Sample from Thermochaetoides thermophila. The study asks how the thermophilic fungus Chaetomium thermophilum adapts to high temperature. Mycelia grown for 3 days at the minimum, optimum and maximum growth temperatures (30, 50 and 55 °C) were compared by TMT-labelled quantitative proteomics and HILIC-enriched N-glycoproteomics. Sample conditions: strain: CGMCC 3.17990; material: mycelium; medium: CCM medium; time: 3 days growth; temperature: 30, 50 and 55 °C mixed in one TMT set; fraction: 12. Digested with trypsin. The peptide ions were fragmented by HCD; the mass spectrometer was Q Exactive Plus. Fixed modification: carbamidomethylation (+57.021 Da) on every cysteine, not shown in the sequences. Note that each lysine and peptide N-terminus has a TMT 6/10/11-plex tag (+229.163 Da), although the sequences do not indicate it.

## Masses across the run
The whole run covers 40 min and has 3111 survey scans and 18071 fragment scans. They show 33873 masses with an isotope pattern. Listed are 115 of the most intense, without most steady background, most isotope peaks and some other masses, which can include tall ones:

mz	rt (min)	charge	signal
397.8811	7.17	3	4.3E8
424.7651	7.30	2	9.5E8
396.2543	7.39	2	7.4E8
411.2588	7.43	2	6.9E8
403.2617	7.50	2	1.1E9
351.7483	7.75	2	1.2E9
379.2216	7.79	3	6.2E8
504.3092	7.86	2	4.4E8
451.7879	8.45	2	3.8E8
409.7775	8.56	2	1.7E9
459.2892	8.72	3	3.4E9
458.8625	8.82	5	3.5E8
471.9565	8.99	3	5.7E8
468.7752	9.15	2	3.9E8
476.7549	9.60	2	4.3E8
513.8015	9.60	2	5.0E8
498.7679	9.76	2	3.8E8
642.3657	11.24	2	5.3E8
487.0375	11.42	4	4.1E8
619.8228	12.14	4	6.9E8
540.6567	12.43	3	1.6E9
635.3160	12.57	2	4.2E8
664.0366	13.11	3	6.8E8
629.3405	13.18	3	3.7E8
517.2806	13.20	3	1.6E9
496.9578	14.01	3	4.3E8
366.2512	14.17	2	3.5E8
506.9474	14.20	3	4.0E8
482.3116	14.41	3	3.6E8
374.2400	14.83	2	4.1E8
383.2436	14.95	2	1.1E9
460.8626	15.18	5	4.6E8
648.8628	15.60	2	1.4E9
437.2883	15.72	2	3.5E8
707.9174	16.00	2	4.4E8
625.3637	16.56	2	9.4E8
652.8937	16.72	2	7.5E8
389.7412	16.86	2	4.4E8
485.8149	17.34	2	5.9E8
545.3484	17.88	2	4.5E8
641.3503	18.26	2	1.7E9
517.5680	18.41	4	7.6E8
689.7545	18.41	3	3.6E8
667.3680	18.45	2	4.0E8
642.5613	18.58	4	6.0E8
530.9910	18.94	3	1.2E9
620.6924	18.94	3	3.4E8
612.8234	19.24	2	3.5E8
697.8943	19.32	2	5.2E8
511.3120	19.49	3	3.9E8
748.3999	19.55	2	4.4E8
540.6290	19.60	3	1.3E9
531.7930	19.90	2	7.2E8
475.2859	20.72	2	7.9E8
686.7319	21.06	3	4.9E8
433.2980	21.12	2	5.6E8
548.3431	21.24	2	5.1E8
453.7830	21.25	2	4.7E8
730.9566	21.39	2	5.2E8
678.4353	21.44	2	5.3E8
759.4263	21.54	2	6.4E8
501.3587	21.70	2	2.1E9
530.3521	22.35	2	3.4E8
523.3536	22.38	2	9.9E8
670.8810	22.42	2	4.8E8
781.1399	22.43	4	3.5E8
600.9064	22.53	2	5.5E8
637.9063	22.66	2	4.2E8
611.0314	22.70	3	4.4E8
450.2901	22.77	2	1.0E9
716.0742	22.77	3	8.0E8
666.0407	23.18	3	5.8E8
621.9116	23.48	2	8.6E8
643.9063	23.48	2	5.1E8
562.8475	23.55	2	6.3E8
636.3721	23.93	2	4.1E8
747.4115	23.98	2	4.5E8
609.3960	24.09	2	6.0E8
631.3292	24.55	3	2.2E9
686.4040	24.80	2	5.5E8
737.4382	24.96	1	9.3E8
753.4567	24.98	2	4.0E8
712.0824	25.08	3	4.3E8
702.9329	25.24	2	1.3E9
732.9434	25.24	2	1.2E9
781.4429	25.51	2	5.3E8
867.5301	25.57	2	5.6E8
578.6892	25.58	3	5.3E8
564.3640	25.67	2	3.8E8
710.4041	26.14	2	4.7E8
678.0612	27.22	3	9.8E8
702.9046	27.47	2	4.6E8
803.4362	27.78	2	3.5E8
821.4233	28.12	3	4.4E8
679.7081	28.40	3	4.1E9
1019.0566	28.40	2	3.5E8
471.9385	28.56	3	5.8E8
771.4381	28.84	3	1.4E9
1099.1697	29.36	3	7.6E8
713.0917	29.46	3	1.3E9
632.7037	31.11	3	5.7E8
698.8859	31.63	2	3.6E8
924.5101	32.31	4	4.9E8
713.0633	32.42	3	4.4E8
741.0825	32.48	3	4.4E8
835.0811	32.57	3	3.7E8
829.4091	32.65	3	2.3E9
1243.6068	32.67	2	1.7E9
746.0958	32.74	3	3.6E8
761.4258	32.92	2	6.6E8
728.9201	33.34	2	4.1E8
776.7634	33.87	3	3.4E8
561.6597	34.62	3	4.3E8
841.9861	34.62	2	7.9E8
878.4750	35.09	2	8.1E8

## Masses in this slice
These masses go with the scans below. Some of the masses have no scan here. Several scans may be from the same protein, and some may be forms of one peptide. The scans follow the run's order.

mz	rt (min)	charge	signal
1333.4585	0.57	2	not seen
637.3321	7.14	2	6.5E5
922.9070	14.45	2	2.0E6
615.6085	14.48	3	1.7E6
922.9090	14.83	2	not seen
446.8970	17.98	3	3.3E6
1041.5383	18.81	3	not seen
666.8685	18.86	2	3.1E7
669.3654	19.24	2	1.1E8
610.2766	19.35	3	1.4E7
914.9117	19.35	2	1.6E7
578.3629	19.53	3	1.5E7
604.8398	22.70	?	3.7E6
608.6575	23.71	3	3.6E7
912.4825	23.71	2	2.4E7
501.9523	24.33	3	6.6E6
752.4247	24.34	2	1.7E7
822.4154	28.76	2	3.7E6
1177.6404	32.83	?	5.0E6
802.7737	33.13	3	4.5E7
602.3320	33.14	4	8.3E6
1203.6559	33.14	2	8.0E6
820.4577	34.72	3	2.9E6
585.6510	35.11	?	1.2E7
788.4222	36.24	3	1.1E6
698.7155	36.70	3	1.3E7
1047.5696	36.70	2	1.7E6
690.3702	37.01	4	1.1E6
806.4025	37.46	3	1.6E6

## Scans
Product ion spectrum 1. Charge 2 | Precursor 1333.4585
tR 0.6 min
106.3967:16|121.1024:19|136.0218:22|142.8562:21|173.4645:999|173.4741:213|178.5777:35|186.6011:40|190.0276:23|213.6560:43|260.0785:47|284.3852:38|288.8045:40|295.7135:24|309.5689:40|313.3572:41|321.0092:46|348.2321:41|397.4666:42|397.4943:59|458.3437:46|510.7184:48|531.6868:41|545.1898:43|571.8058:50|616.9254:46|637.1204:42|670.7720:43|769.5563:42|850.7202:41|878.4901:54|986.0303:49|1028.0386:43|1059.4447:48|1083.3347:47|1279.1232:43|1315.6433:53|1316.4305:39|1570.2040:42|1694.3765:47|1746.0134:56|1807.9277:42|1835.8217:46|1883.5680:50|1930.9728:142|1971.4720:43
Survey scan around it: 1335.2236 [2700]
Ion assignments: nothing assigned
Candidate: not identified

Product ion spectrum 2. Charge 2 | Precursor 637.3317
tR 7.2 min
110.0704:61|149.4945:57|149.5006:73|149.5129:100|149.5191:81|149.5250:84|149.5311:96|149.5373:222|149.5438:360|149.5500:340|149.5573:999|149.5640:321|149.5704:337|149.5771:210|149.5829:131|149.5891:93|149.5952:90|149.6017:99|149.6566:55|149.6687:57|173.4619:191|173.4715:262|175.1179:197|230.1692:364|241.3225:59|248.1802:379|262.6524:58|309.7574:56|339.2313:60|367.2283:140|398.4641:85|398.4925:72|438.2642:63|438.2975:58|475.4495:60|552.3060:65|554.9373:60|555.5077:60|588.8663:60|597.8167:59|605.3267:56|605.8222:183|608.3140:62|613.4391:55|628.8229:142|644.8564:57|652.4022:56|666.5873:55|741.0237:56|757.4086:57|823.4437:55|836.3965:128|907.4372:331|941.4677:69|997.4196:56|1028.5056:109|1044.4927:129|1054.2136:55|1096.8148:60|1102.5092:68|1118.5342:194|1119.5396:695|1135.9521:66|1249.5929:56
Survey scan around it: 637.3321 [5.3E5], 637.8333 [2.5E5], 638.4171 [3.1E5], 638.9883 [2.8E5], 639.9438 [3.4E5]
Ion assignments: nothing assigned
Candidate: no reliable match

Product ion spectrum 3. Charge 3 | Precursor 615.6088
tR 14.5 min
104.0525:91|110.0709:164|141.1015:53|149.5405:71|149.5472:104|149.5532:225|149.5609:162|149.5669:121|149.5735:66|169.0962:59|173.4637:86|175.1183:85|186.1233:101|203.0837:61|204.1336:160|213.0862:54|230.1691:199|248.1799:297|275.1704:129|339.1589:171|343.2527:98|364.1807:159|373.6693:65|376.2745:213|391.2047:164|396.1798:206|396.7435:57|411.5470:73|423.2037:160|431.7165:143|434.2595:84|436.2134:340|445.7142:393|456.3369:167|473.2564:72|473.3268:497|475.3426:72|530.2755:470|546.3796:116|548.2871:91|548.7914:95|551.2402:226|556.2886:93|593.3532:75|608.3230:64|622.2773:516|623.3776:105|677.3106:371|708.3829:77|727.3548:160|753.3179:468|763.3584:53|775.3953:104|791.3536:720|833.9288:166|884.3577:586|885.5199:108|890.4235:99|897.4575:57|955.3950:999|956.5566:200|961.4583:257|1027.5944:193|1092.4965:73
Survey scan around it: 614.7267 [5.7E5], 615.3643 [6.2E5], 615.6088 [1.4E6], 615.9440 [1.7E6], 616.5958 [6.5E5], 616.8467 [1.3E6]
Ion assignments: 175.12 y1 +R; 436.21 y4 +SSS; 551.24 y5 +D; 622.28 y6 +A; 753.32 y7 +M; 884.36 y8 +M; 955.40 y9 +A; 473.26 b2 +DQ; 530.28 b3 +G; 677.31 b4 +M[Oxidation]; 791.35 b5 +N; 890.42 b6 +V; 961.46 b7 +A; 1092.50 b8 +M; 727.35 b5-CH4SO; 897.46 b7-CH4SO; 763.36 a5; 203.08 internal AM; 104.05 immonium M; 230.17 intact tag
Candidate: DQGM[Oxidation]NVAMMADSSSR
Est. probability: 0.99

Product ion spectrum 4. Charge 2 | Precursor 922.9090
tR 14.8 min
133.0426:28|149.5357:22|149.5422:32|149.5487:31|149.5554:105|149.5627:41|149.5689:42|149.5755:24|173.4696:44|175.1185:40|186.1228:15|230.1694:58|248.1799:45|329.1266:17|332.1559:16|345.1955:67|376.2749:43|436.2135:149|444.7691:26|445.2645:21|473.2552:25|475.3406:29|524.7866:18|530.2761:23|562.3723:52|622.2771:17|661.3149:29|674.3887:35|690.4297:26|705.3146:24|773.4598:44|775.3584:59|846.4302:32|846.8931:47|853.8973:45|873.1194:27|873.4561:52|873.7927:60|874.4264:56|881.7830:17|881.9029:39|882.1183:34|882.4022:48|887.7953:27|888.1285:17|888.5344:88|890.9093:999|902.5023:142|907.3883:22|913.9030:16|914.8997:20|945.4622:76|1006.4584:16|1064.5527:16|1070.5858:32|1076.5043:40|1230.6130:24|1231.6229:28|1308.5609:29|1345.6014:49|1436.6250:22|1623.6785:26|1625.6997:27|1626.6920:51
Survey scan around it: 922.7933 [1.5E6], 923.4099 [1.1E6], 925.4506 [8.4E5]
The same neutral mass as scan 3, at another charge and at about the same time. A modification may sit on another residue here, which would move the fragments between the two sites. The peaks in common include that scan's b2, b3, y1, y4 and y6.
Ion assignments: 175.12 y1 +R; 436.21 y4 +SSS; 622.28 y6 +AD; 345.20 b1 +D; 473.26 b2 +Q; 530.28 b3 +G; 661.31 b4 +M; 775.36 b5 +N; 874.43 b6 +V; 945.46 b7 +A; 1076.50 b8 +M; 332.16 y3-NH3; 705.31 y7-CH4SO; 907.39 y9-CH4SO; 1006.46 y10-CH4SO; 1308.56 y13-CH4SO; 1436.63 y14-CH4SO; 1345.60 b11-CH4SO; 445.26 a2; 846.43 a6; 890.91 parent-CH4SO++; 913.90 parent-H2O++; 230.17 intact tag
Candidate: DQGMNVAMM[Oxidation]ADSSSR
Est. probability: 0.95

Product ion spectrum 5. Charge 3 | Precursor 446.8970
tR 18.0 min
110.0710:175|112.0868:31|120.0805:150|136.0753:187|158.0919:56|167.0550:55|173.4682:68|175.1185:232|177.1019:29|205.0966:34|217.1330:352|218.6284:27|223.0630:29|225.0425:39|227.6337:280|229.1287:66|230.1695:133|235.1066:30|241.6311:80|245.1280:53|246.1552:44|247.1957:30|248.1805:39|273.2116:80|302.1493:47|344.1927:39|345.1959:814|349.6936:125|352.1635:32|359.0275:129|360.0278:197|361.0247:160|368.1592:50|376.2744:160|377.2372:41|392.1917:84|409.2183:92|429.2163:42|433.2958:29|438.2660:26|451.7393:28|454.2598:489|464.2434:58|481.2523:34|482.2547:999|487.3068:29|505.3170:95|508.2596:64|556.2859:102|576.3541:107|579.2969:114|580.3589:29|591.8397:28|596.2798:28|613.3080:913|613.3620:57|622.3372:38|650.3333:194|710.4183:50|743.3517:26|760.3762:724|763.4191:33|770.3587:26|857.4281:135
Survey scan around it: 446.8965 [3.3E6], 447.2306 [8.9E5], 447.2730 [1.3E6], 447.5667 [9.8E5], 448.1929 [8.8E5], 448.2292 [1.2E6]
Ion assignments: 175.12 y1 +R; 246.16 y2 +A; 409.22 y3 +Y; 556.29 y4 +F; 613.31 y5 +G; 760.38 y6 +F; 857.43 y7 +P; 429.22 y7++; 345.20 b1 +D; 482.25 b2 +H; 241.63 b2++; 158.09 y1-NH3; 229.13 y2-NH3; 392.19 y3-NH3; 596.28 y5-NH3; 743.35 y6-NH3; 464.24 b2-H2O; 454.26 a2; 177.10 internal FG-CO; 205.10 internal FG; 217.13 internal PF-CO; 235.11 internal YA; 245.13 internal PF; 302.15 internal PFG; 352.16 internal FGF; 368.16 internal GFY; 110.07 immonium H; 112.09 immonium R-NH3; 120.08 immonium F; 136.08 immonium Y; 230.17 intact tag
Candidate: DHPFGFYAR
Est. probability: 0.99

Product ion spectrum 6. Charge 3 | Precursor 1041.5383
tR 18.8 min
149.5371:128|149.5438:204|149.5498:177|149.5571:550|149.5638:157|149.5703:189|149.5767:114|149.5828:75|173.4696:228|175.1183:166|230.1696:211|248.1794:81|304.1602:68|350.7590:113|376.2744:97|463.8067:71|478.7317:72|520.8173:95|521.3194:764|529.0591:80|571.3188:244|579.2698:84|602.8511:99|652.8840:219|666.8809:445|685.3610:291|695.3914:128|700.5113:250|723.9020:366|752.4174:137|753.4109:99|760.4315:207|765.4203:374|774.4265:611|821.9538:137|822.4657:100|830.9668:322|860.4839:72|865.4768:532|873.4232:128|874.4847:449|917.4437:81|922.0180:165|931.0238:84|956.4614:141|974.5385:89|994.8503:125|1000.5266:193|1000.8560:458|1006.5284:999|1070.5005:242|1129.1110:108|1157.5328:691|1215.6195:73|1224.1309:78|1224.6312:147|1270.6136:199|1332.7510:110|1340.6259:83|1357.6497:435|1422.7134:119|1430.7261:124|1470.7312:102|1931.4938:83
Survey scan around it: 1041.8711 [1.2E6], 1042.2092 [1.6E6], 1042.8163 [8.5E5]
Ion assignments: nothing assigned
Candidate: unidentified

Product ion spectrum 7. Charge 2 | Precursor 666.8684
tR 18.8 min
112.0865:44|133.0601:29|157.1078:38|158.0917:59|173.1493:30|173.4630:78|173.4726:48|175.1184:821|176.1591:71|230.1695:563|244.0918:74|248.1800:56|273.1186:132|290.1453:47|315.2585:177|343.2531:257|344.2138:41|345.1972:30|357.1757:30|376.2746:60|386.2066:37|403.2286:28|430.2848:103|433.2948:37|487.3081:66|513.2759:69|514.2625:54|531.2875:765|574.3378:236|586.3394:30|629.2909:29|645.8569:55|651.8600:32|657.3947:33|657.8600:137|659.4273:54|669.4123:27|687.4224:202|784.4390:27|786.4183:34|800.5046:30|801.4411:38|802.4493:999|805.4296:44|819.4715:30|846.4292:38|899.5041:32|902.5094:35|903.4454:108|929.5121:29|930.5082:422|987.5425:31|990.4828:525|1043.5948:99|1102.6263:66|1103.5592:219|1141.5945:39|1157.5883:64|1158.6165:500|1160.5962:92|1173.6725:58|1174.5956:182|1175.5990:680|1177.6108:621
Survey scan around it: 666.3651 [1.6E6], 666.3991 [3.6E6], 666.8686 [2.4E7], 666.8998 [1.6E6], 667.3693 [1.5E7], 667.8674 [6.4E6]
Ion assignments: 175.12 y1 +R; 290.15 y2 +D; 403.23 y3 +I; 531.29 y4 +Q; 846.43 y7 +SID; 903.45 y8 +G; 990.48 y9 +S; 343.25 b1 +L; 430.28 b2 +S; 487.31 b3 +G; 574.34 b4 +S; 687.42 b5 +I; 802.45 b6 +D; 930.51 b7 +Q; 1043.59 b8 +I; 1158.62 b9 +D; 157.11 y1-H2O; 158.09 y1-NH3; 273.12 y2-NH3; 386.21 y3-NH3; 513.28 y4-H2O; 514.26 y4-NH3; 629.29 y5-NH3; 669.41 b5-H2O; 784.44 b6-H2O; 1141.59 b9-NH3; 315.26 a1; 659.43 a5; 902.51 a7; 657.86 parent-H2O++; 244.09 internal DQ; 357.18 internal IDQ; 112.09 immonium R-NH3; 230.17 intact tag
Candidate: LSGSIDQIDR
Est. probability: 0.99

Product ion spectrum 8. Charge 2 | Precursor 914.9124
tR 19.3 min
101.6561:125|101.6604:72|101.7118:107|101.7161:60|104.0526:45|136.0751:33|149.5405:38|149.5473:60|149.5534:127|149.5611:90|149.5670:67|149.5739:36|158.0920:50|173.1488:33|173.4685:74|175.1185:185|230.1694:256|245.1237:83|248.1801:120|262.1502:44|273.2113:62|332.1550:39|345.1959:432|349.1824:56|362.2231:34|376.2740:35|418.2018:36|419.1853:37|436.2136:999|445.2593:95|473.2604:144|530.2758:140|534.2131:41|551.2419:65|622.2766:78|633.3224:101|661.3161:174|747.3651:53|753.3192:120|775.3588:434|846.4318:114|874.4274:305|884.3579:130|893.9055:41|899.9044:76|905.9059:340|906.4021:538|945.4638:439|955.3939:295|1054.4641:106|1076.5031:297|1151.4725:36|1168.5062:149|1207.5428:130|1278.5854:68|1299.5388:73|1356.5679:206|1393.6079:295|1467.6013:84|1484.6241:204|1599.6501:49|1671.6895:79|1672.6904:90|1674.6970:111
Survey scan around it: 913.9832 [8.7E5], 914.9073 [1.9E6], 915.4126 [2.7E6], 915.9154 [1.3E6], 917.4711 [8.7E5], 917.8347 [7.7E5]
Compared with scan 4, this peptide measures about 15.99 Da lighter. The peaks in common include scan 4's b4, b5, b6, b7, b8, y1, y4 and y6.
Ion assignments: 175.12 y1 +R; 262.15 y2 +S; 349.18 y3 +S; 436.21 y4 +S; 551.24 y5 +D; 622.28 y6 +A; 753.32 y7 +M; 884.36 y8 +M; 955.39 y9 +A; 1054.46 y10 +V; 1168.51 y11 +N; 1299.54 y12 +M; 1356.57 y13 +G; 1484.62 y14 +Q; 345.20 b1 +D; 530.28 b3 +QG; 661.32 b4 +M; 775.36 b5 +N; 874.43 b6 +V; 945.46 b7 +A; 1076.50 b8 +M; 1207.54 b9 +M; 1278.59 b10 +A; 1393.61 b11 +D; 158.09 y1-NH3; 245.12 y2-NH3; 332.16 y3-NH3; 418.20 y4-H2O; 419.19 y4-NH3; 534.21 y5-NH3; 1151.47 y11-NH3; 1467.60 y14-NH3; 445.26 a2; 633.32 a4; 747.37 a5; 846.43 a6; 905.91 parent-H2O++; 906.40 parent-NH3++; 104.05 immonium M; 230.17 intact tag
Candidate: DQGMNVAMMADSSSR
Est. probability: 0.99

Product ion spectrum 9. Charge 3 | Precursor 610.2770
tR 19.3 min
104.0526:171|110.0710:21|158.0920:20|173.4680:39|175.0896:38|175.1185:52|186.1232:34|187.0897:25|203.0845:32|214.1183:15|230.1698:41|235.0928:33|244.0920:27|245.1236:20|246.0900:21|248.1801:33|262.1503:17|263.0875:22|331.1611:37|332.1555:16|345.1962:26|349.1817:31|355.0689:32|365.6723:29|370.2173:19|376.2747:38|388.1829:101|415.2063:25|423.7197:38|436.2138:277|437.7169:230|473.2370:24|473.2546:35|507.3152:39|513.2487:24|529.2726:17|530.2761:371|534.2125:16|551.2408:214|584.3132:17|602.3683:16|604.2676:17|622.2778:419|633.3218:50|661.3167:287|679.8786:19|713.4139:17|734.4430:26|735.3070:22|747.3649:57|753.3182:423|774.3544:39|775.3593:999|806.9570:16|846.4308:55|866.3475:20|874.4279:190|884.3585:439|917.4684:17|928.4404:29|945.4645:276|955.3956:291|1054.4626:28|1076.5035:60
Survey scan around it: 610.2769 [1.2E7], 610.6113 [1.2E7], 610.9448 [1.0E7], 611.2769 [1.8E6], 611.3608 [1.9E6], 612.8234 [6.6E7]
The same neutral mass as scan 8, in a different charge state and at about the same time. Shared peaks include that scan's y3, y4, y5, y6, y7, y8, y9 and y10.
Ion assignments: 175.12 y1 +R; 262.15 y2 +S; 349.18 y3 +S; 436.21 y4 +S; 551.24 y5 +D; 622.28 y6 +A; 753.32 y7 +M; 884.36 y8 +M; 955.40 y9 +A; 1054.46 y10 +V; 345.20 b1 +D; 473.25 b2 +Q; 530.28 b3 +G; 661.32 b4 +M; 775.36 b5 +N; 874.43 b6 +V; 945.46 b7 +A; 1076.50 b8 +M; 158.09 y1-NH3; 245.12 y2-NH3; 332.16 y3-NH3; 534.21 y5-NH3; 735.31 y7-H2O; 866.35 y8-H2O; 513.25 b3-NH3; 928.44 b7-NH3; 633.32 a4; 747.36 a5; 846.43 a6; 917.47 a7; 604.27 parent-H2O+++; 175.09 internal AM-CO; 186.12 internal NV-CO; 203.08 internal AM; 214.12 internal NV; 235.09 internal MM-CO; 246.09 internal MN; 263.09 internal MM; 104.05 immonium M; 230.17 intact tag
Candidate: DQGMNVAMMADSSSR
Est. probability: 0.99

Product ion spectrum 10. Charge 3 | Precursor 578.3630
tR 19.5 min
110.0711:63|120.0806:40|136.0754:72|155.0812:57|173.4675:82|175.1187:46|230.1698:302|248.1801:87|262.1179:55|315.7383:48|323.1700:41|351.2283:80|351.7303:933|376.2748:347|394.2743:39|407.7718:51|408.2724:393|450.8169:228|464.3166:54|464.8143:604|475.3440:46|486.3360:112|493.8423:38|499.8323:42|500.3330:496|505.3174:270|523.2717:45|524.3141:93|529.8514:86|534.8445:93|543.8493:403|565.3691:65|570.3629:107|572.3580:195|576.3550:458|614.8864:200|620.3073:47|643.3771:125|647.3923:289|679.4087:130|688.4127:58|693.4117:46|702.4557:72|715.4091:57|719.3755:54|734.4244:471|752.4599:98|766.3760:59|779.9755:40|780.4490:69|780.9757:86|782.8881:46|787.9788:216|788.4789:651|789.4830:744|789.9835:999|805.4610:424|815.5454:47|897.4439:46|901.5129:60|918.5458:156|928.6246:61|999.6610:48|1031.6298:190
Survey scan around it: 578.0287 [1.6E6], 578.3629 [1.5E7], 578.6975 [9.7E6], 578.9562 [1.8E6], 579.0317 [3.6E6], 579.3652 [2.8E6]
Ion assignments: 376.27 y1 +K; 505.32 y2 +E; 576.36 y3 +A; 647.39 y4 +A; 734.42 y5 +S; 805.46 y6 +A; 918.55 y7 +L; 1031.63 y8 +L; 702.46 b2 +KD; 351.73 b2++; 815.55 b3 +L; 408.27 b3++; 928.62 b4 +L; 464.81 b4++; 999.66 b5 +A; 500.33 b5++; 543.85 b6++ +S; 614.89 b8++ +AA; 679.41 b9++ +E; 901.51 y7-NH3; 534.84 b6-H2O++; 570.36 b7-H2O++; 572.36 parent-H2O+++; 230.17 intact tag
Candidate: KDLLASAAEK
Est. probability: 0.99

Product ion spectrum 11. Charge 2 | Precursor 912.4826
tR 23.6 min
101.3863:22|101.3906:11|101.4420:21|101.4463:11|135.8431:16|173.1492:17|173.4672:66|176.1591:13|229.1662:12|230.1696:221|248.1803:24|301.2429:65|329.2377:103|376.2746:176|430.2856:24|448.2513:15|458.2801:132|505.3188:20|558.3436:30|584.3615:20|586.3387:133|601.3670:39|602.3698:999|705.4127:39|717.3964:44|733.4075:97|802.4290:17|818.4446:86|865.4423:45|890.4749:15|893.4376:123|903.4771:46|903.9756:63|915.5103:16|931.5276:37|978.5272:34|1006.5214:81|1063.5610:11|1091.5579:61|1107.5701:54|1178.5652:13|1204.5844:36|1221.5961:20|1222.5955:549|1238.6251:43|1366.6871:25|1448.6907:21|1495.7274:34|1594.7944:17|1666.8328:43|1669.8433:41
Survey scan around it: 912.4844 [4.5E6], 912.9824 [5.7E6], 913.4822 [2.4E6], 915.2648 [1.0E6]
Ion assignments: 376.27 y1 +K; 505.32 y2 +E; 602.37 y3 +P; 717.40 y4 +D; 818.44 y5 +T; 931.53 y6 +I; 1091.56 y7 +C; 1238.63 y8 +F; 1366.69 y9 +Q; 1495.73 y10 +E; 329.24 b1 +V; 458.28 b2 +E; 586.34 b3 +Q; 733.41 b4 +F; 893.44 b5 +C; 1006.52 b6 +I; 1107.57 b7 +T; 1222.60 b8 +D; 1448.69 b10 +PE; 584.36 y3-H2O; 1221.60 y8-NH3; 1204.58 b8-H2O; 301.24 a1; 430.29 a2; 558.34 a3; 705.41 a4; 865.44 a5; 978.53 a6; 903.48 parent-H2O++; 903.98 parent-NH3++; 230.17 intact tag
Candidate: VEQFCITDPEK
Est. probability: 0.99

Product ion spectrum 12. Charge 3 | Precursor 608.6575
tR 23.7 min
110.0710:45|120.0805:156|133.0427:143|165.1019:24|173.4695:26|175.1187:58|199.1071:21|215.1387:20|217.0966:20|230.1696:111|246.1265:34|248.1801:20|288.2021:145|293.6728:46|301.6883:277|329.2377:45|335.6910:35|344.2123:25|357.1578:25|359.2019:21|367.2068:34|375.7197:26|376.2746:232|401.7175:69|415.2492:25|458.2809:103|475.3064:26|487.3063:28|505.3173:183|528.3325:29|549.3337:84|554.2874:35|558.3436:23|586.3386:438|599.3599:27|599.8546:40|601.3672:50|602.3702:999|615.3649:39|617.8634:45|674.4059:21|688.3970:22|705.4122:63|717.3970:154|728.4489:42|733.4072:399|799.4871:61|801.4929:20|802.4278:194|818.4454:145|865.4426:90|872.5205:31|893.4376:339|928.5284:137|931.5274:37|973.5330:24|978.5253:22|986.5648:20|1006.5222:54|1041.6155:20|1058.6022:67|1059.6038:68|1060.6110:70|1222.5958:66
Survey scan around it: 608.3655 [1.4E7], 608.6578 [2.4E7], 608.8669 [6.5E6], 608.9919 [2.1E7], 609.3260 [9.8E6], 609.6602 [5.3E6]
The same neutral mass as scan 11, in a different charge state and at about the same time. Shared peaks include scan 11's b6, b8, y1, y2, y3, y4, y5 and y6.
Ion assignments: 376.27 y1 +K; 505.32 y2 +E; 602.37 y3 +P; 301.69 y3++; 717.40 y4 +D; 359.20 y4++; 818.45 y5 +T; 931.53 y6 +I; 329.24 b1 +V; 458.28 b2 +E; 586.34 b3 +Q; 733.41 b4 +F; 893.44 b5 +C; 1006.52 b6 +I; 1222.60 b8 +TD; 487.31 y2-H2O; 558.34 a3; 705.41 a4; 865.44 a5; 978.53 a6; 215.14 internal IT; 120.08 immonium F; 133.04 immonium C(cam); 230.17 intact tag
Candidate: VEQFCITDPEK
Est. probability: 0.99

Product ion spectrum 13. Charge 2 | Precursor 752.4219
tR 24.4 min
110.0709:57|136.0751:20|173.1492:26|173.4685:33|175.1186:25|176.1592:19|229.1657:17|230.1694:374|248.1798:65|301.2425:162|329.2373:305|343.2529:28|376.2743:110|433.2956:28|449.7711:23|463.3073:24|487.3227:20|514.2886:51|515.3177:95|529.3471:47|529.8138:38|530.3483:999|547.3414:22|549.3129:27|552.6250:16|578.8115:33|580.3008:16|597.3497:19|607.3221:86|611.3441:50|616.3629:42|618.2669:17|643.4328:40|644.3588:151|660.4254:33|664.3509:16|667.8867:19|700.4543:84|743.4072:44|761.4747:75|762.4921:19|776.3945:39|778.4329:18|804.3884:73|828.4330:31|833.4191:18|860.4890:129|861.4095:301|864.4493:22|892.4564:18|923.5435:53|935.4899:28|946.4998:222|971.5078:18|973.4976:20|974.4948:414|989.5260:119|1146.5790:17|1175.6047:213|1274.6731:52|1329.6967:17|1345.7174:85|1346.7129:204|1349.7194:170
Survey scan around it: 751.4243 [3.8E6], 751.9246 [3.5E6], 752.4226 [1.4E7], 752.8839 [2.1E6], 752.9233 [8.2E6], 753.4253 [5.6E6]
Ion assignments: 376.27 y1 +K; 433.30 y2 +G; 530.35 y3 +P; 643.43 y4 +I; 700.45 y5 +G; 860.49 y6 +C; 989.53 y7 +E; 1175.60 y8 +W; 329.24 b1 +V; 515.32 b2 +W; 644.36 b3 +E; 804.39 b4 +C; 861.41 b5 +G; 974.49 b6 +I; 971.51 y7-H2O; 301.24 a1; 487.32 a2; 616.36 a3; 776.39 a4; 833.42 a5; 946.50 a6; 230.17 intact tag
Candidate: VWECGIPGK
Est. probability: 0.99

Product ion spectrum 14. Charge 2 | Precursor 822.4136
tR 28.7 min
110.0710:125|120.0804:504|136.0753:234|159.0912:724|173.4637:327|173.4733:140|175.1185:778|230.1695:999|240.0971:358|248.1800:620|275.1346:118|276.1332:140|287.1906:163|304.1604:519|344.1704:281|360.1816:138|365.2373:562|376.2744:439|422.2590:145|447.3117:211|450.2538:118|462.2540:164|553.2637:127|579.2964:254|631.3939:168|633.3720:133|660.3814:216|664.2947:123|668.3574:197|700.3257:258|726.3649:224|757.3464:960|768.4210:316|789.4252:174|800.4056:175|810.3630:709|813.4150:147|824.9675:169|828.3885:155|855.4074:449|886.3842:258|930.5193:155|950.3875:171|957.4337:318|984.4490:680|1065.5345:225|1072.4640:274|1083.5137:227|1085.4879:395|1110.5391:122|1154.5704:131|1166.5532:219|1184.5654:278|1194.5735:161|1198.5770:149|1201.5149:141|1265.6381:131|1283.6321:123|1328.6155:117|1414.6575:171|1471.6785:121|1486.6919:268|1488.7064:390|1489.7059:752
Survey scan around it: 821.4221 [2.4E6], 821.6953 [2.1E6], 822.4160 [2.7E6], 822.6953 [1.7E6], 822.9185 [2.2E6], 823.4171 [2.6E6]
Ion assignments: 175.12 y1 +R; 660.38 y5; 789.43 y6 +E; 1065.53 y8 +FE; 1194.57 y9 +E; 287.19 b1 +G; 450.25 b2 +Y; 579.30 b3 +E; 726.36 b4 +F; 855.41 b5 +E; 984.45 b6 +E; 1083.51 b7 +V; 1184.57 b8 +T; 1283.63 b9 +V; 344.17 y2-NH3; 1166.55 b8-H2O; 422.26 a2; 813.42 parent-H2O++; 120.08 immonium F; 136.08 immonium Y; 159.09 immonium W; 230.17 intact tag
Candidate: GYEFEEVTVWR
Est. probability: 0.99

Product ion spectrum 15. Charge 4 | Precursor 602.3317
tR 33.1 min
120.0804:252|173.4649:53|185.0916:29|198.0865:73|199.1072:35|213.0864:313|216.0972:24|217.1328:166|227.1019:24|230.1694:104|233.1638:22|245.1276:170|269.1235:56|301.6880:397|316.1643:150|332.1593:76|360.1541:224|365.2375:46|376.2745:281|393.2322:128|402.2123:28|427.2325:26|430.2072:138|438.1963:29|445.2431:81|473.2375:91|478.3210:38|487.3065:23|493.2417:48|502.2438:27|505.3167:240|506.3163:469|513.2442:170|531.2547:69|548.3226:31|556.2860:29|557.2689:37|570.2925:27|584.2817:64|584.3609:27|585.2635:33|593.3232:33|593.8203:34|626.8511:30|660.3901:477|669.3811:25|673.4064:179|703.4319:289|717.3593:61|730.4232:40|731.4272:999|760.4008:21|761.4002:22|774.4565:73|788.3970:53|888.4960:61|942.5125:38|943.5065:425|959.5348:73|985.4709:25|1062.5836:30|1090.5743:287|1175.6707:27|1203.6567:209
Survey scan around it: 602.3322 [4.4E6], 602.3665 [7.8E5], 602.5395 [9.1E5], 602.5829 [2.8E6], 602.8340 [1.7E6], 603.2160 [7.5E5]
Ion assignments: 376.27 y1 +K; 505.32 y2 +E; 301.69 y3++ +P; 673.41 y4 +A; 774.46 y5 +T; 888.50 y6 +N; 959.53 y7 +A; 393.23 b1 +Y; 506.32 b2 +L; 660.39 b4 +PG; 731.43 b5 +A; 943.51 b7 +PD; 1090.57 b8 +F; 1203.66 b9 +I; 487.31 y2-H2O; 584.36 y3-H2O; 942.51 y7-NH3; 593.32 y9-H2O++; 593.82 y9-NH3++; 365.24 a1; 478.32 a2; 703.43 a5; 1062.58 a8; 1175.67 a9; 185.09 internal PD-CO; 198.09 internal NT-H2O; 199.11 internal PE-CO; 213.09 internal PD; 216.10 internal NT; 217.13 internal PF-CO; 227.10 internal PE; 245.13 internal PF; 316.16 internal PFA; 360.15 internal PDF; 430.21 internal PFAN; 438.20 internal PGAPD; 473.24 internal PDFI; 531.25 internal PFANT; 570.29 internal PDFIP; 585.26 internal PGAPDF; 717.36 internal PDFIPF; 120.08 immonium F; 230.17 intact tag
Candidate: YLPGAPDFIPFANTAPEK
Est. probability: 0.99

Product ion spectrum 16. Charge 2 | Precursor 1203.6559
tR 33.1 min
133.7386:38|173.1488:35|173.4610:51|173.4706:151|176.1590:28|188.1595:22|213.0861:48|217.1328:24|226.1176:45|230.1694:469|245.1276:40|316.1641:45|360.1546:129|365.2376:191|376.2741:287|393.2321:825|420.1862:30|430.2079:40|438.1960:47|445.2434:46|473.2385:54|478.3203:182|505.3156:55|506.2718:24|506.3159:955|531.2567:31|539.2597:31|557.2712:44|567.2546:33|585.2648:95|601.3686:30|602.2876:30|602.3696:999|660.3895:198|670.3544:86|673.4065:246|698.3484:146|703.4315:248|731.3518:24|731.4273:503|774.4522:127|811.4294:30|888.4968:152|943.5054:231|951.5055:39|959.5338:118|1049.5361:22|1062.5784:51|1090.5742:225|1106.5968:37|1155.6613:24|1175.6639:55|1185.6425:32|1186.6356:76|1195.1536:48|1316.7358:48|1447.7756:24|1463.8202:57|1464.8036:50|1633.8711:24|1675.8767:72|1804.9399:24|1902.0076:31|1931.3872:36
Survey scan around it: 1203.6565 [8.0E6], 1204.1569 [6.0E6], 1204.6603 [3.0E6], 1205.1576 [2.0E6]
Same neutral mass as scan 15, in a different charge state and at about the same time. Shared peaks include scan 15's b7, b8, y1, y2, y4, y5, y6 and y7.
Ion assignments: 376.27 y1 +K; 505.32 y2 +E; 602.37 y3 +P; 673.41 y4 +A; 774.45 y5 +T; 888.50 y6 +N; 959.53 y7 +A; 1106.60 y8 +F; 1316.74 y10 +IP; 1675.88 y13 +PDF; 393.23 b1 +Y; 506.32 b2 +L; 660.39 b4 +PG; 731.43 b5 +A; 943.51 b7 +PD; 1090.57 b8 +F; 1447.78 b11 +IPF; 1804.94 b15; 1902.01 b16 +P; 1186.64 y9-NH3; 1185.64 b9-H2O; 365.24 a1; 478.32 a2; 703.43 a5; 1062.58 a8; 213.09 internal PD; 217.13 internal PF-CO; 226.12 internal PGA; 245.13 internal PF; 316.16 internal PFA; 360.15 internal PDF; 430.21 internal PFAN; 438.20 internal PGAPD; 473.24 internal PDFI; 531.26 internal PFANT; 585.26 internal PGAPDF; 602.29 internal PFANTA; 230.17 intact tag
Candidate: YLPGAPDFIPFANTAPEK
Est. probability: 0.99

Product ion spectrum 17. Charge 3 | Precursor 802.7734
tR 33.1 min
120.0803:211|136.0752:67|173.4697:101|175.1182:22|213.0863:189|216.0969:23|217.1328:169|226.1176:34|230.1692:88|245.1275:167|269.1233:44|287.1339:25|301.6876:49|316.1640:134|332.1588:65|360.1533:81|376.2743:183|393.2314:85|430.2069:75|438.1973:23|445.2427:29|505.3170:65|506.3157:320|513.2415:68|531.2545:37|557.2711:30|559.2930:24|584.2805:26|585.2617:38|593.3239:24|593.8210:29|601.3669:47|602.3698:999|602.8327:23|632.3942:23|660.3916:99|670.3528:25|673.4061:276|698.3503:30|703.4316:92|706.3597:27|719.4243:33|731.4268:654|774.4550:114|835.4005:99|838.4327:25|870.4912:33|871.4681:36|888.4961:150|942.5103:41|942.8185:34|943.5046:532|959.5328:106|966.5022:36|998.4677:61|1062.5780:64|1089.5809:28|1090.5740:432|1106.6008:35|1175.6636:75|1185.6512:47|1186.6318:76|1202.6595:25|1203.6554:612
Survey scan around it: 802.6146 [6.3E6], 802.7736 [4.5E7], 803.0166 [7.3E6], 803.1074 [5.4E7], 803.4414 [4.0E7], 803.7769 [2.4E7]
The same neutral mass as scan 15, in a different charge state and at about the same time. Recurring here: that scan's b9, y1, y2, y3++, y4, y5, y6 and y7.
Ion assignments: 376.27 y1 +K; 505.32 y2 +E; 602.37 y3 +P; 301.69 y3++; 673.41 y4 +A; 774.46 y5 +T; 888.50 y6 +N; 959.53 y7 +A; 1106.60 y8 +F; 393.23 b1 +Y; 506.32 b2 +L; 660.39 b4 +PG; 731.43 b5 +A; 943.50 b7 +PD; 1090.57 b8 +F; 1203.66 b9 +I; 870.49 y6-H2O; 871.47 y6-NH3; 942.51 y7-NH3; 1089.58 y8-NH3; 1186.63 y9-NH3; 593.32 y9-H2O++; 593.82 y9-NH3++; 1185.65 b9-H2O; 632.39 a4; 703.43 a5; 1062.58 a8; 1175.66 a9; 213.09 internal PD; 216.10 internal NT; 217.13 internal PF-CO; 226.12 internal PGA; 245.13 internal PF; 269.12 internal ANT-H2O; 287.13 internal ANT; 316.16 internal PFA; 360.15 internal PDF; 430.21 internal PFAN; 438.20 internal PGAPD; 531.25 internal PFANT; 585.26 internal PGAPDF; 120.08 immonium F; 136.08 immonium Y; 230.17 intact tag
Candidate: YLPGAPDFIPFANTAPEK
Est. probability: 0.99

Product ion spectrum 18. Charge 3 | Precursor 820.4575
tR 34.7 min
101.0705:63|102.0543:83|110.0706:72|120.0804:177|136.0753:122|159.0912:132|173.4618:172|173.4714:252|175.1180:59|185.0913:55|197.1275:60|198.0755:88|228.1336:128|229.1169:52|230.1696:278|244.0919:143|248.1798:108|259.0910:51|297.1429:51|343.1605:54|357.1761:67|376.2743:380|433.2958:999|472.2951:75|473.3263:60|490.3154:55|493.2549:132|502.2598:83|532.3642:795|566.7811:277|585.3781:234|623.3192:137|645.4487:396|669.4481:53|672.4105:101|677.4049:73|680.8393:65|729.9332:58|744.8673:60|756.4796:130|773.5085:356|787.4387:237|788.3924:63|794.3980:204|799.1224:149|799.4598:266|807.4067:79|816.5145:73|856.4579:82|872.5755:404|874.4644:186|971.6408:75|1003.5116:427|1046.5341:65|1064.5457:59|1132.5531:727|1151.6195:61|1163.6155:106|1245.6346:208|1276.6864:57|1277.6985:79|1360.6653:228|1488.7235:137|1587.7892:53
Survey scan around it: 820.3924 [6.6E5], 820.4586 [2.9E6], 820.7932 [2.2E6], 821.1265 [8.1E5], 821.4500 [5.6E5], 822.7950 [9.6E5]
Ion assignments: 376.27 y1 +K; 433.30 y2 +G; 532.36 y3 +V; 645.45 y4 +L; 773.51 y5 +Q; 872.58 y6 +V; 971.64 y7 +V; 472.30 b2 +Q[Deamidated]L; 585.38 b3 +L; 672.41 b4 +S; 787.44 b5 +D; 874.46 b6 +S; 1003.51 b7 +E; 1132.55 b8 +E; 1245.63 b9 +L; 1360.67 b10 +D; 1488.72 b11 +Q; 1587.79 b12 +V; 756.48 y5-NH3; 856.46 b6-H2O; 228.13 internal QV; 229.12 internal LD; 244.09 internal DQ; 259.09 internal EE; 343.16 internal DQV; 357.18 internal LDQ; 101.07 immonium Q; 102.05 immonium E; 230.17 intact tag
Candidate: Q[Deamidated]LLSDSEELDQVVQLVGK
Est. probability: 0.95

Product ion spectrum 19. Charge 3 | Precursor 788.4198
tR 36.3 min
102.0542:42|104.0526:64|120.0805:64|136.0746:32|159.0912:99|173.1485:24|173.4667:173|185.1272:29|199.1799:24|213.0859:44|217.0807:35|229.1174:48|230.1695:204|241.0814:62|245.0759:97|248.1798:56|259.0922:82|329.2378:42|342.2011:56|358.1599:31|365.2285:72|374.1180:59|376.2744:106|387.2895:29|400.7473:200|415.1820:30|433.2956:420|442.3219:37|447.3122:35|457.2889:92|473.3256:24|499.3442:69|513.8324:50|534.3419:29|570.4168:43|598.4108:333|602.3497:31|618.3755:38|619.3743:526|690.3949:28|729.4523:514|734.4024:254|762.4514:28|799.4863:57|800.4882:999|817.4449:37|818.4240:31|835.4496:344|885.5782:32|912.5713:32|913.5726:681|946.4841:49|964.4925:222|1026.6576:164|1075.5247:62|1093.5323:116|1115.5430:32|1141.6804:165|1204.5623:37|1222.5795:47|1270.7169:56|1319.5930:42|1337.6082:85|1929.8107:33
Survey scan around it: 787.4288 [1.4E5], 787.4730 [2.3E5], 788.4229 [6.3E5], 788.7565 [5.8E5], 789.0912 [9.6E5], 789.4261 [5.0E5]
Ion assignments: nothing assigned
Candidate: unassigned

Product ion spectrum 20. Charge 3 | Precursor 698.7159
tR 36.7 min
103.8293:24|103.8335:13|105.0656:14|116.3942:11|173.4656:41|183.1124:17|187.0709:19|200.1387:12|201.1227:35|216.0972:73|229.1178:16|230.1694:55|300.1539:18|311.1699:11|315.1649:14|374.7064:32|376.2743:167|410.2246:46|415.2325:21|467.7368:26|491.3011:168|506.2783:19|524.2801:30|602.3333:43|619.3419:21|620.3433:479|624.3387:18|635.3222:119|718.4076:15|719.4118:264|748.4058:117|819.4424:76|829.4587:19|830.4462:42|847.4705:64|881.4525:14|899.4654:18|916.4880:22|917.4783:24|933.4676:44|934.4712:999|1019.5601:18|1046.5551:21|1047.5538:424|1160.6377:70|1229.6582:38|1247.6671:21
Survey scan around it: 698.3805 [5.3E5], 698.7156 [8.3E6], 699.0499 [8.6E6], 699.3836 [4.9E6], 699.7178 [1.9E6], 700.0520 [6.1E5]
Ion assignments: 376.27 y1 +K; 491.30 y2 +D; 620.34 y3 +E; 719.41 y4 +V; 847.47 y5 +Q; 506.28 b2 +FE; 635.32 b3 +E; 748.41 b4 +L; 819.44 b5 +A; 934.47 b6 +D; 1047.55 b7 +I; 1160.64 b8 +I; 1247.67 b9 +S; 602.33 y3-H2O; 829.46 y5-H2O; 830.45 y5-NH3; 415.23 y5-H2O++; 916.49 y6-H2O; 917.48 y6-NH3; 1229.66 b9-H2O; 1019.56 a7; 183.11 internal IS-H2O; 187.07 internal AD; 201.12 internal IS; 216.10 internal SQ; 229.12 internal DI; 300.15 internal LAD; 315.16 internal SQV; 230.17 intact tag
Candidate: FEELADIISQVEDK
Est. probability: 0.99

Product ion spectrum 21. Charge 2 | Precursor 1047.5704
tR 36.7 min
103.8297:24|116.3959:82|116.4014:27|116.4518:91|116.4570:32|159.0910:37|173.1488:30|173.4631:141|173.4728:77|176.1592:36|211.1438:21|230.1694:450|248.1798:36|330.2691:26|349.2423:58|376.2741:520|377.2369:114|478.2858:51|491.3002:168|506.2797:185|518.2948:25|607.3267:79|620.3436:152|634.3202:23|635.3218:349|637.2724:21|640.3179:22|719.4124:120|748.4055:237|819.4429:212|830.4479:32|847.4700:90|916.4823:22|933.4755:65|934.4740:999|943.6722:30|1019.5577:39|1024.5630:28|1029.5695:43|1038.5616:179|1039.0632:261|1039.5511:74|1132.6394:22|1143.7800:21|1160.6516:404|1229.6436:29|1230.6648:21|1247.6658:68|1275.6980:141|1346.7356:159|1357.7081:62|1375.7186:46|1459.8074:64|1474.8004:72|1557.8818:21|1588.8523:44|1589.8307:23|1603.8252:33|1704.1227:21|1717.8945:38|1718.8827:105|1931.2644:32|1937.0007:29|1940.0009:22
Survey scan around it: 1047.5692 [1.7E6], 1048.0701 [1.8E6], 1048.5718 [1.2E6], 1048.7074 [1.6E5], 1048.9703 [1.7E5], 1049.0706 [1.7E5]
Same neutral mass as scan 20, at another charge and at about the same time. Recurring here: that scan's b6, b8, b9, y1, y2, y3, y4 and y5.
Ion assignments: 376.27 y1 +K; 491.30 y2 +D; 620.34 y3 +E; 719.41 y4 +V; 847.47 y5 +Q; 1275.70 y9; 1346.74 y10 +A; 1459.81 y11 +L; 1588.85 y12 +E; 1717.89 y13 +E; 377.24 b1 +F; 506.28 b2 +E; 635.32 b3 +E; 748.41 b4 +L; 819.44 b5 +A; 934.47 b6 +D; 1160.65 b8 +II; 1247.67 b9 +S; 1375.72 b10 +Q; 1474.80 b11 +V; 1603.83 b12 +E; 1718.88 b13 +D; 830.45 y5-NH3; 916.48 y6-H2O; 1029.57 y7-H2O; 1229.64 b9-H2O; 1357.71 b10-H2O; 349.24 a1; 478.29 a2; 607.33 a3; 1132.64 a8; 1038.56 parent-H2O++; 1039.06 parent-NH3++; 230.17 intact tag
Candidate: FEELADIISQVEDK
Est. probability: 0.99

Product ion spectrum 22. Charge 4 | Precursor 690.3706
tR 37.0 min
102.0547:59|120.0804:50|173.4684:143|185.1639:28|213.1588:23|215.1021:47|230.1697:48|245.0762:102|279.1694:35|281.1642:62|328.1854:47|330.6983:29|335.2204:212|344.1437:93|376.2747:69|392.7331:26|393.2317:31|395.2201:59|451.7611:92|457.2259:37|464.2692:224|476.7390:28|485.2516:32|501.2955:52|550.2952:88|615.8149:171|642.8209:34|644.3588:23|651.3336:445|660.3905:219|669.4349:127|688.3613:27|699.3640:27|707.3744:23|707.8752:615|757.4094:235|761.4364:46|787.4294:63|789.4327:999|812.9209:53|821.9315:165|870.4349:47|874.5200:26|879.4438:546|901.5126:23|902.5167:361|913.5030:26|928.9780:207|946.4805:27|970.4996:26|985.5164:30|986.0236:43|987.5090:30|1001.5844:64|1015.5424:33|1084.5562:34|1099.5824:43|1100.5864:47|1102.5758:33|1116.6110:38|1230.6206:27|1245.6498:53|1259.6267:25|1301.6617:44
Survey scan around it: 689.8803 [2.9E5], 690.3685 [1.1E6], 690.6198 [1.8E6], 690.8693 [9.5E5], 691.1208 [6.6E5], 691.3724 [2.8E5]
Ion assignments: 376.27 y1 +K; 669.43 y3 +HR; 335.22 y3++; 392.73 y4++ +D; 913.50 y5 +E; 1099.58 y6 +W; 550.30 y6++; 1230.62 y7 +M; 615.81 y7++; 1301.66 y8 +A; 651.33 y8++; 707.88 y9++ +I; 757.41 y10++ +V; 821.93 y11++ +E; 879.44 y12++ +D; 928.98 y13++ +V; 985.52 y14++ +I; 393.23 b1 +Y; 464.27 b2 +A; 660.39 b4 +PV; 789.43 b5 +E; 902.52 b6 +I; 1001.58 b7 +V; 1116.61 b8 +D; 1245.65 b9 +E; 642.82 y8-NH3++; 699.36 y9-NH3++; 812.92 y11-H2O++; 870.43 y12-H2O++; 761.44 a5; 874.52 a6; 185.16 internal IV-CO; 213.16 internal IV; 215.10 internal VD; 245.08 internal DE; 328.19 internal IVD; 344.14 internal VDE; 457.23 internal EIVD; 102.05 immonium E; 230.17 intact tag; 986.02 y14++ iso1; 1100.59 y6 iso1
Candidate: YAPVEIVDEVIAMWEDHRK
Est. probability: 0.99

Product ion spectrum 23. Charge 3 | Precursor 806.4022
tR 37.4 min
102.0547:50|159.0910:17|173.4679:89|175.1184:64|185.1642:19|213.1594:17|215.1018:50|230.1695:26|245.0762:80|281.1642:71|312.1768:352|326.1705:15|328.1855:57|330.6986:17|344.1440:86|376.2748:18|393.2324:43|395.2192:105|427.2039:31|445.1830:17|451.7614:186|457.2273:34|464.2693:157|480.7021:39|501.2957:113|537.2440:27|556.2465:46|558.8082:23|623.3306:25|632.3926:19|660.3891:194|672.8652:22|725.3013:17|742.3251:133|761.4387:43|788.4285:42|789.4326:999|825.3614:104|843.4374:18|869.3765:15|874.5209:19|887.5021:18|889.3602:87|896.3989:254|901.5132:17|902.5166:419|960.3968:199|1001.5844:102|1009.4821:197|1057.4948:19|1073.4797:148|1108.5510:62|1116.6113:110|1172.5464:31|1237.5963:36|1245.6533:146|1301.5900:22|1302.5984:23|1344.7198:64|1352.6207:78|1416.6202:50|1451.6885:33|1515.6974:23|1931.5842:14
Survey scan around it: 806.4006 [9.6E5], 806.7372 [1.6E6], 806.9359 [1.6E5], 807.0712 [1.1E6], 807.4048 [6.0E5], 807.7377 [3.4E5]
Relative to scan 22, the neutral mass is about 341.27 Da lighter. The peaks in common include scan 22's b1, b2, b4, b5, b6, b7, b8 and b9. Shifted by that mass, divided by the ion's charge: that scan's y7 to 889.36 (y6 here), y7++ to 445.18 (y6++ here), y8 to 960.40 (y7 here), y8++ to 480.70 (y7++ here), y9++ to 537.24 (y8++ here).
Ion assignments: 175.12 y1 +R; 312.18 y2 +H; 427.20 y3 +D; 556.25 y4 +E; 742.33 y5 +W; 889.36 y6 +M[Oxidation]; 445.18 y6++; 960.40 y7 +A; 480.70 y7++; 1073.48 y8 +I; 537.24 y8++; 1172.55 y9 +V; 1301.59 y10 +E; 1416.62 y11 +D; 1515.70 y12 +V; 393.23 b1 +Y; 464.27 b2 +A; 660.39 b4 +PV; 789.43 b5 +E; 902.52 b6 +I; 1001.58 b7 +V; 1116.61 b8 +D; 1245.65 b9 +E; 1344.72 b10 +V; 725.30 y5-NH3; 825.36 y6-CH4SO; 896.40 y7-CH4SO; 1009.48 y8-CH4SO; 1108.55 y9-CH4SO; 1237.60 y10-CH4SO; 1352.62 y11-CH4SO; 1451.69 y12-CH4SO; 632.39 a4; 761.44 a5; 874.52 a6; 185.16 internal IV-CO; 213.16 internal IV; 215.10 internal VD; 245.08 internal DE; 326.17 internal PVE; 328.19 internal IVD; 344.14 internal VDE; 457.23 internal EIVD; 102.05 immonium E; 159.09 immonium W; 230.17 intact tag; 1302.60 y10 iso1
Candidate: YAPVEIVDEVIAM[Oxidation]WEDHR
Est. probability: 0.99

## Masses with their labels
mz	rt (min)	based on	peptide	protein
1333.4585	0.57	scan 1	unlabelled	-
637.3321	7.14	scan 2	unlabelled	-
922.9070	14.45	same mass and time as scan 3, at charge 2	DQGM[Oxidation]NVAMMADSSSR	V-type proton ATPase catalytic subunit A (G0S792)
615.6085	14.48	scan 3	DQGM[Oxidation]NVAMMADSSSR	V-type proton ATPase catalytic subunit A (G0S792)
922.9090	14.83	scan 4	DQGMNVAMM[Oxidation]ADSSSR	V-type proton ATPase catalytic subunit A (G0S792)
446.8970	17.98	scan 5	DHPFGFYAR	SUMO-conjugating enzyme UBC9 (G0SEB3)
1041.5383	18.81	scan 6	unlabelled	-
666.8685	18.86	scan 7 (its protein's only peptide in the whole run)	LSGSIDQIDR	COP9 signalosome complex subunit 4 (G0RZP3) (rests on one peptide)
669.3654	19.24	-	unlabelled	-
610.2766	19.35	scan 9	DQGMNVAMMADSSSR	V-type proton ATPase catalytic subunit A (G0S792)
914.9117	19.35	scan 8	DQGMNVAMMADSSSR	V-type proton ATPase catalytic subunit A (G0S792)
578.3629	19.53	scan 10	KDLLASAAEK	serine--tRNA ligase (G0S7G2)
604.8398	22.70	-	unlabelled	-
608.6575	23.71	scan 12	VEQFCITDPEK	serine--tRNA ligase (G0S7G2)
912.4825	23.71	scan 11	VEQFCITDPEK	serine--tRNA ligase (G0S7G2)
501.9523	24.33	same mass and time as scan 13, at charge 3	VWECGIPGK	SUMO-conjugating enzyme UBC9 (G0SEB3)
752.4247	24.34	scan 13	VWECGIPGK	SUMO-conjugating enzyme UBC9 (G0SEB3)
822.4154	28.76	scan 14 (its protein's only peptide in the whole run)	GYEFEEVTVWR	Putative molybdenum ion binding protein (G0S5H8) (rests on one peptide)
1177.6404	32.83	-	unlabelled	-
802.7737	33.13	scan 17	YLPGAPDFIPFANTAPEK	serine--tRNA ligase (G0S7G2)
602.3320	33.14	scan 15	YLPGAPDFIPFANTAPEK	serine--tRNA ligase (G0S7G2)
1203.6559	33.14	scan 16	YLPGAPDFIPFANTAPEK	serine--tRNA ligase (G0S7G2)
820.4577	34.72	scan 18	Q[Deamidated]LLSDSEELDQVVQLVGK	V-type proton ATPase catalytic subunit A (G0S792)
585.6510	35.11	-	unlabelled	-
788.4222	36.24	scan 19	unlabelled	-
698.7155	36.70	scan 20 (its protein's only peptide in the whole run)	FEELADIISQVEDK	Apurinic-apyrimidinic endonuclease 1 (G0SGR4) (rests on one peptide)
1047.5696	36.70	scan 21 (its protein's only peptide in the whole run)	FEELADIISQVEDK	Apurinic-apyrimidinic endonuclease 1 (G0SGR4) (rests on one peptide)
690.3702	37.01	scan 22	YAPVEIVDEVIAMWEDHRK	serine--tRNA ligase (G0S7G2)
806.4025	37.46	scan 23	YAPVEIVDEVIAM[Oxidation]WEDHR	serine--tRNA ligase (G0S7G2)

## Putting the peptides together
- Scans 3, 4, 8, 9 and 18: 2 peptides of V-type proton ATPase catalytic subunit A (CTHT_0027860, G0S792, Chaetomium thermophilum). These scans cover residues 537-551 and 679-696 of its 809 residues.
- Scans 5 and 13: 2 peptides of SUMO-conjugating enzyme UBC9 (CTHT_0063140, G0SEB3, Chaetomium thermophilum). These scans cover residues 18-26 and 39-47 of its 157 residues.
- Scans 10, 11, 12, 15, 16, 17, 22 and 23: 5 peptides of serine--tRNA ligase (CTHT_0028030, G0S7G2, Chaetomium thermophilum). These scans cover residues 26-44, 78-87, 281-291 and 414-431 of its 439 residues.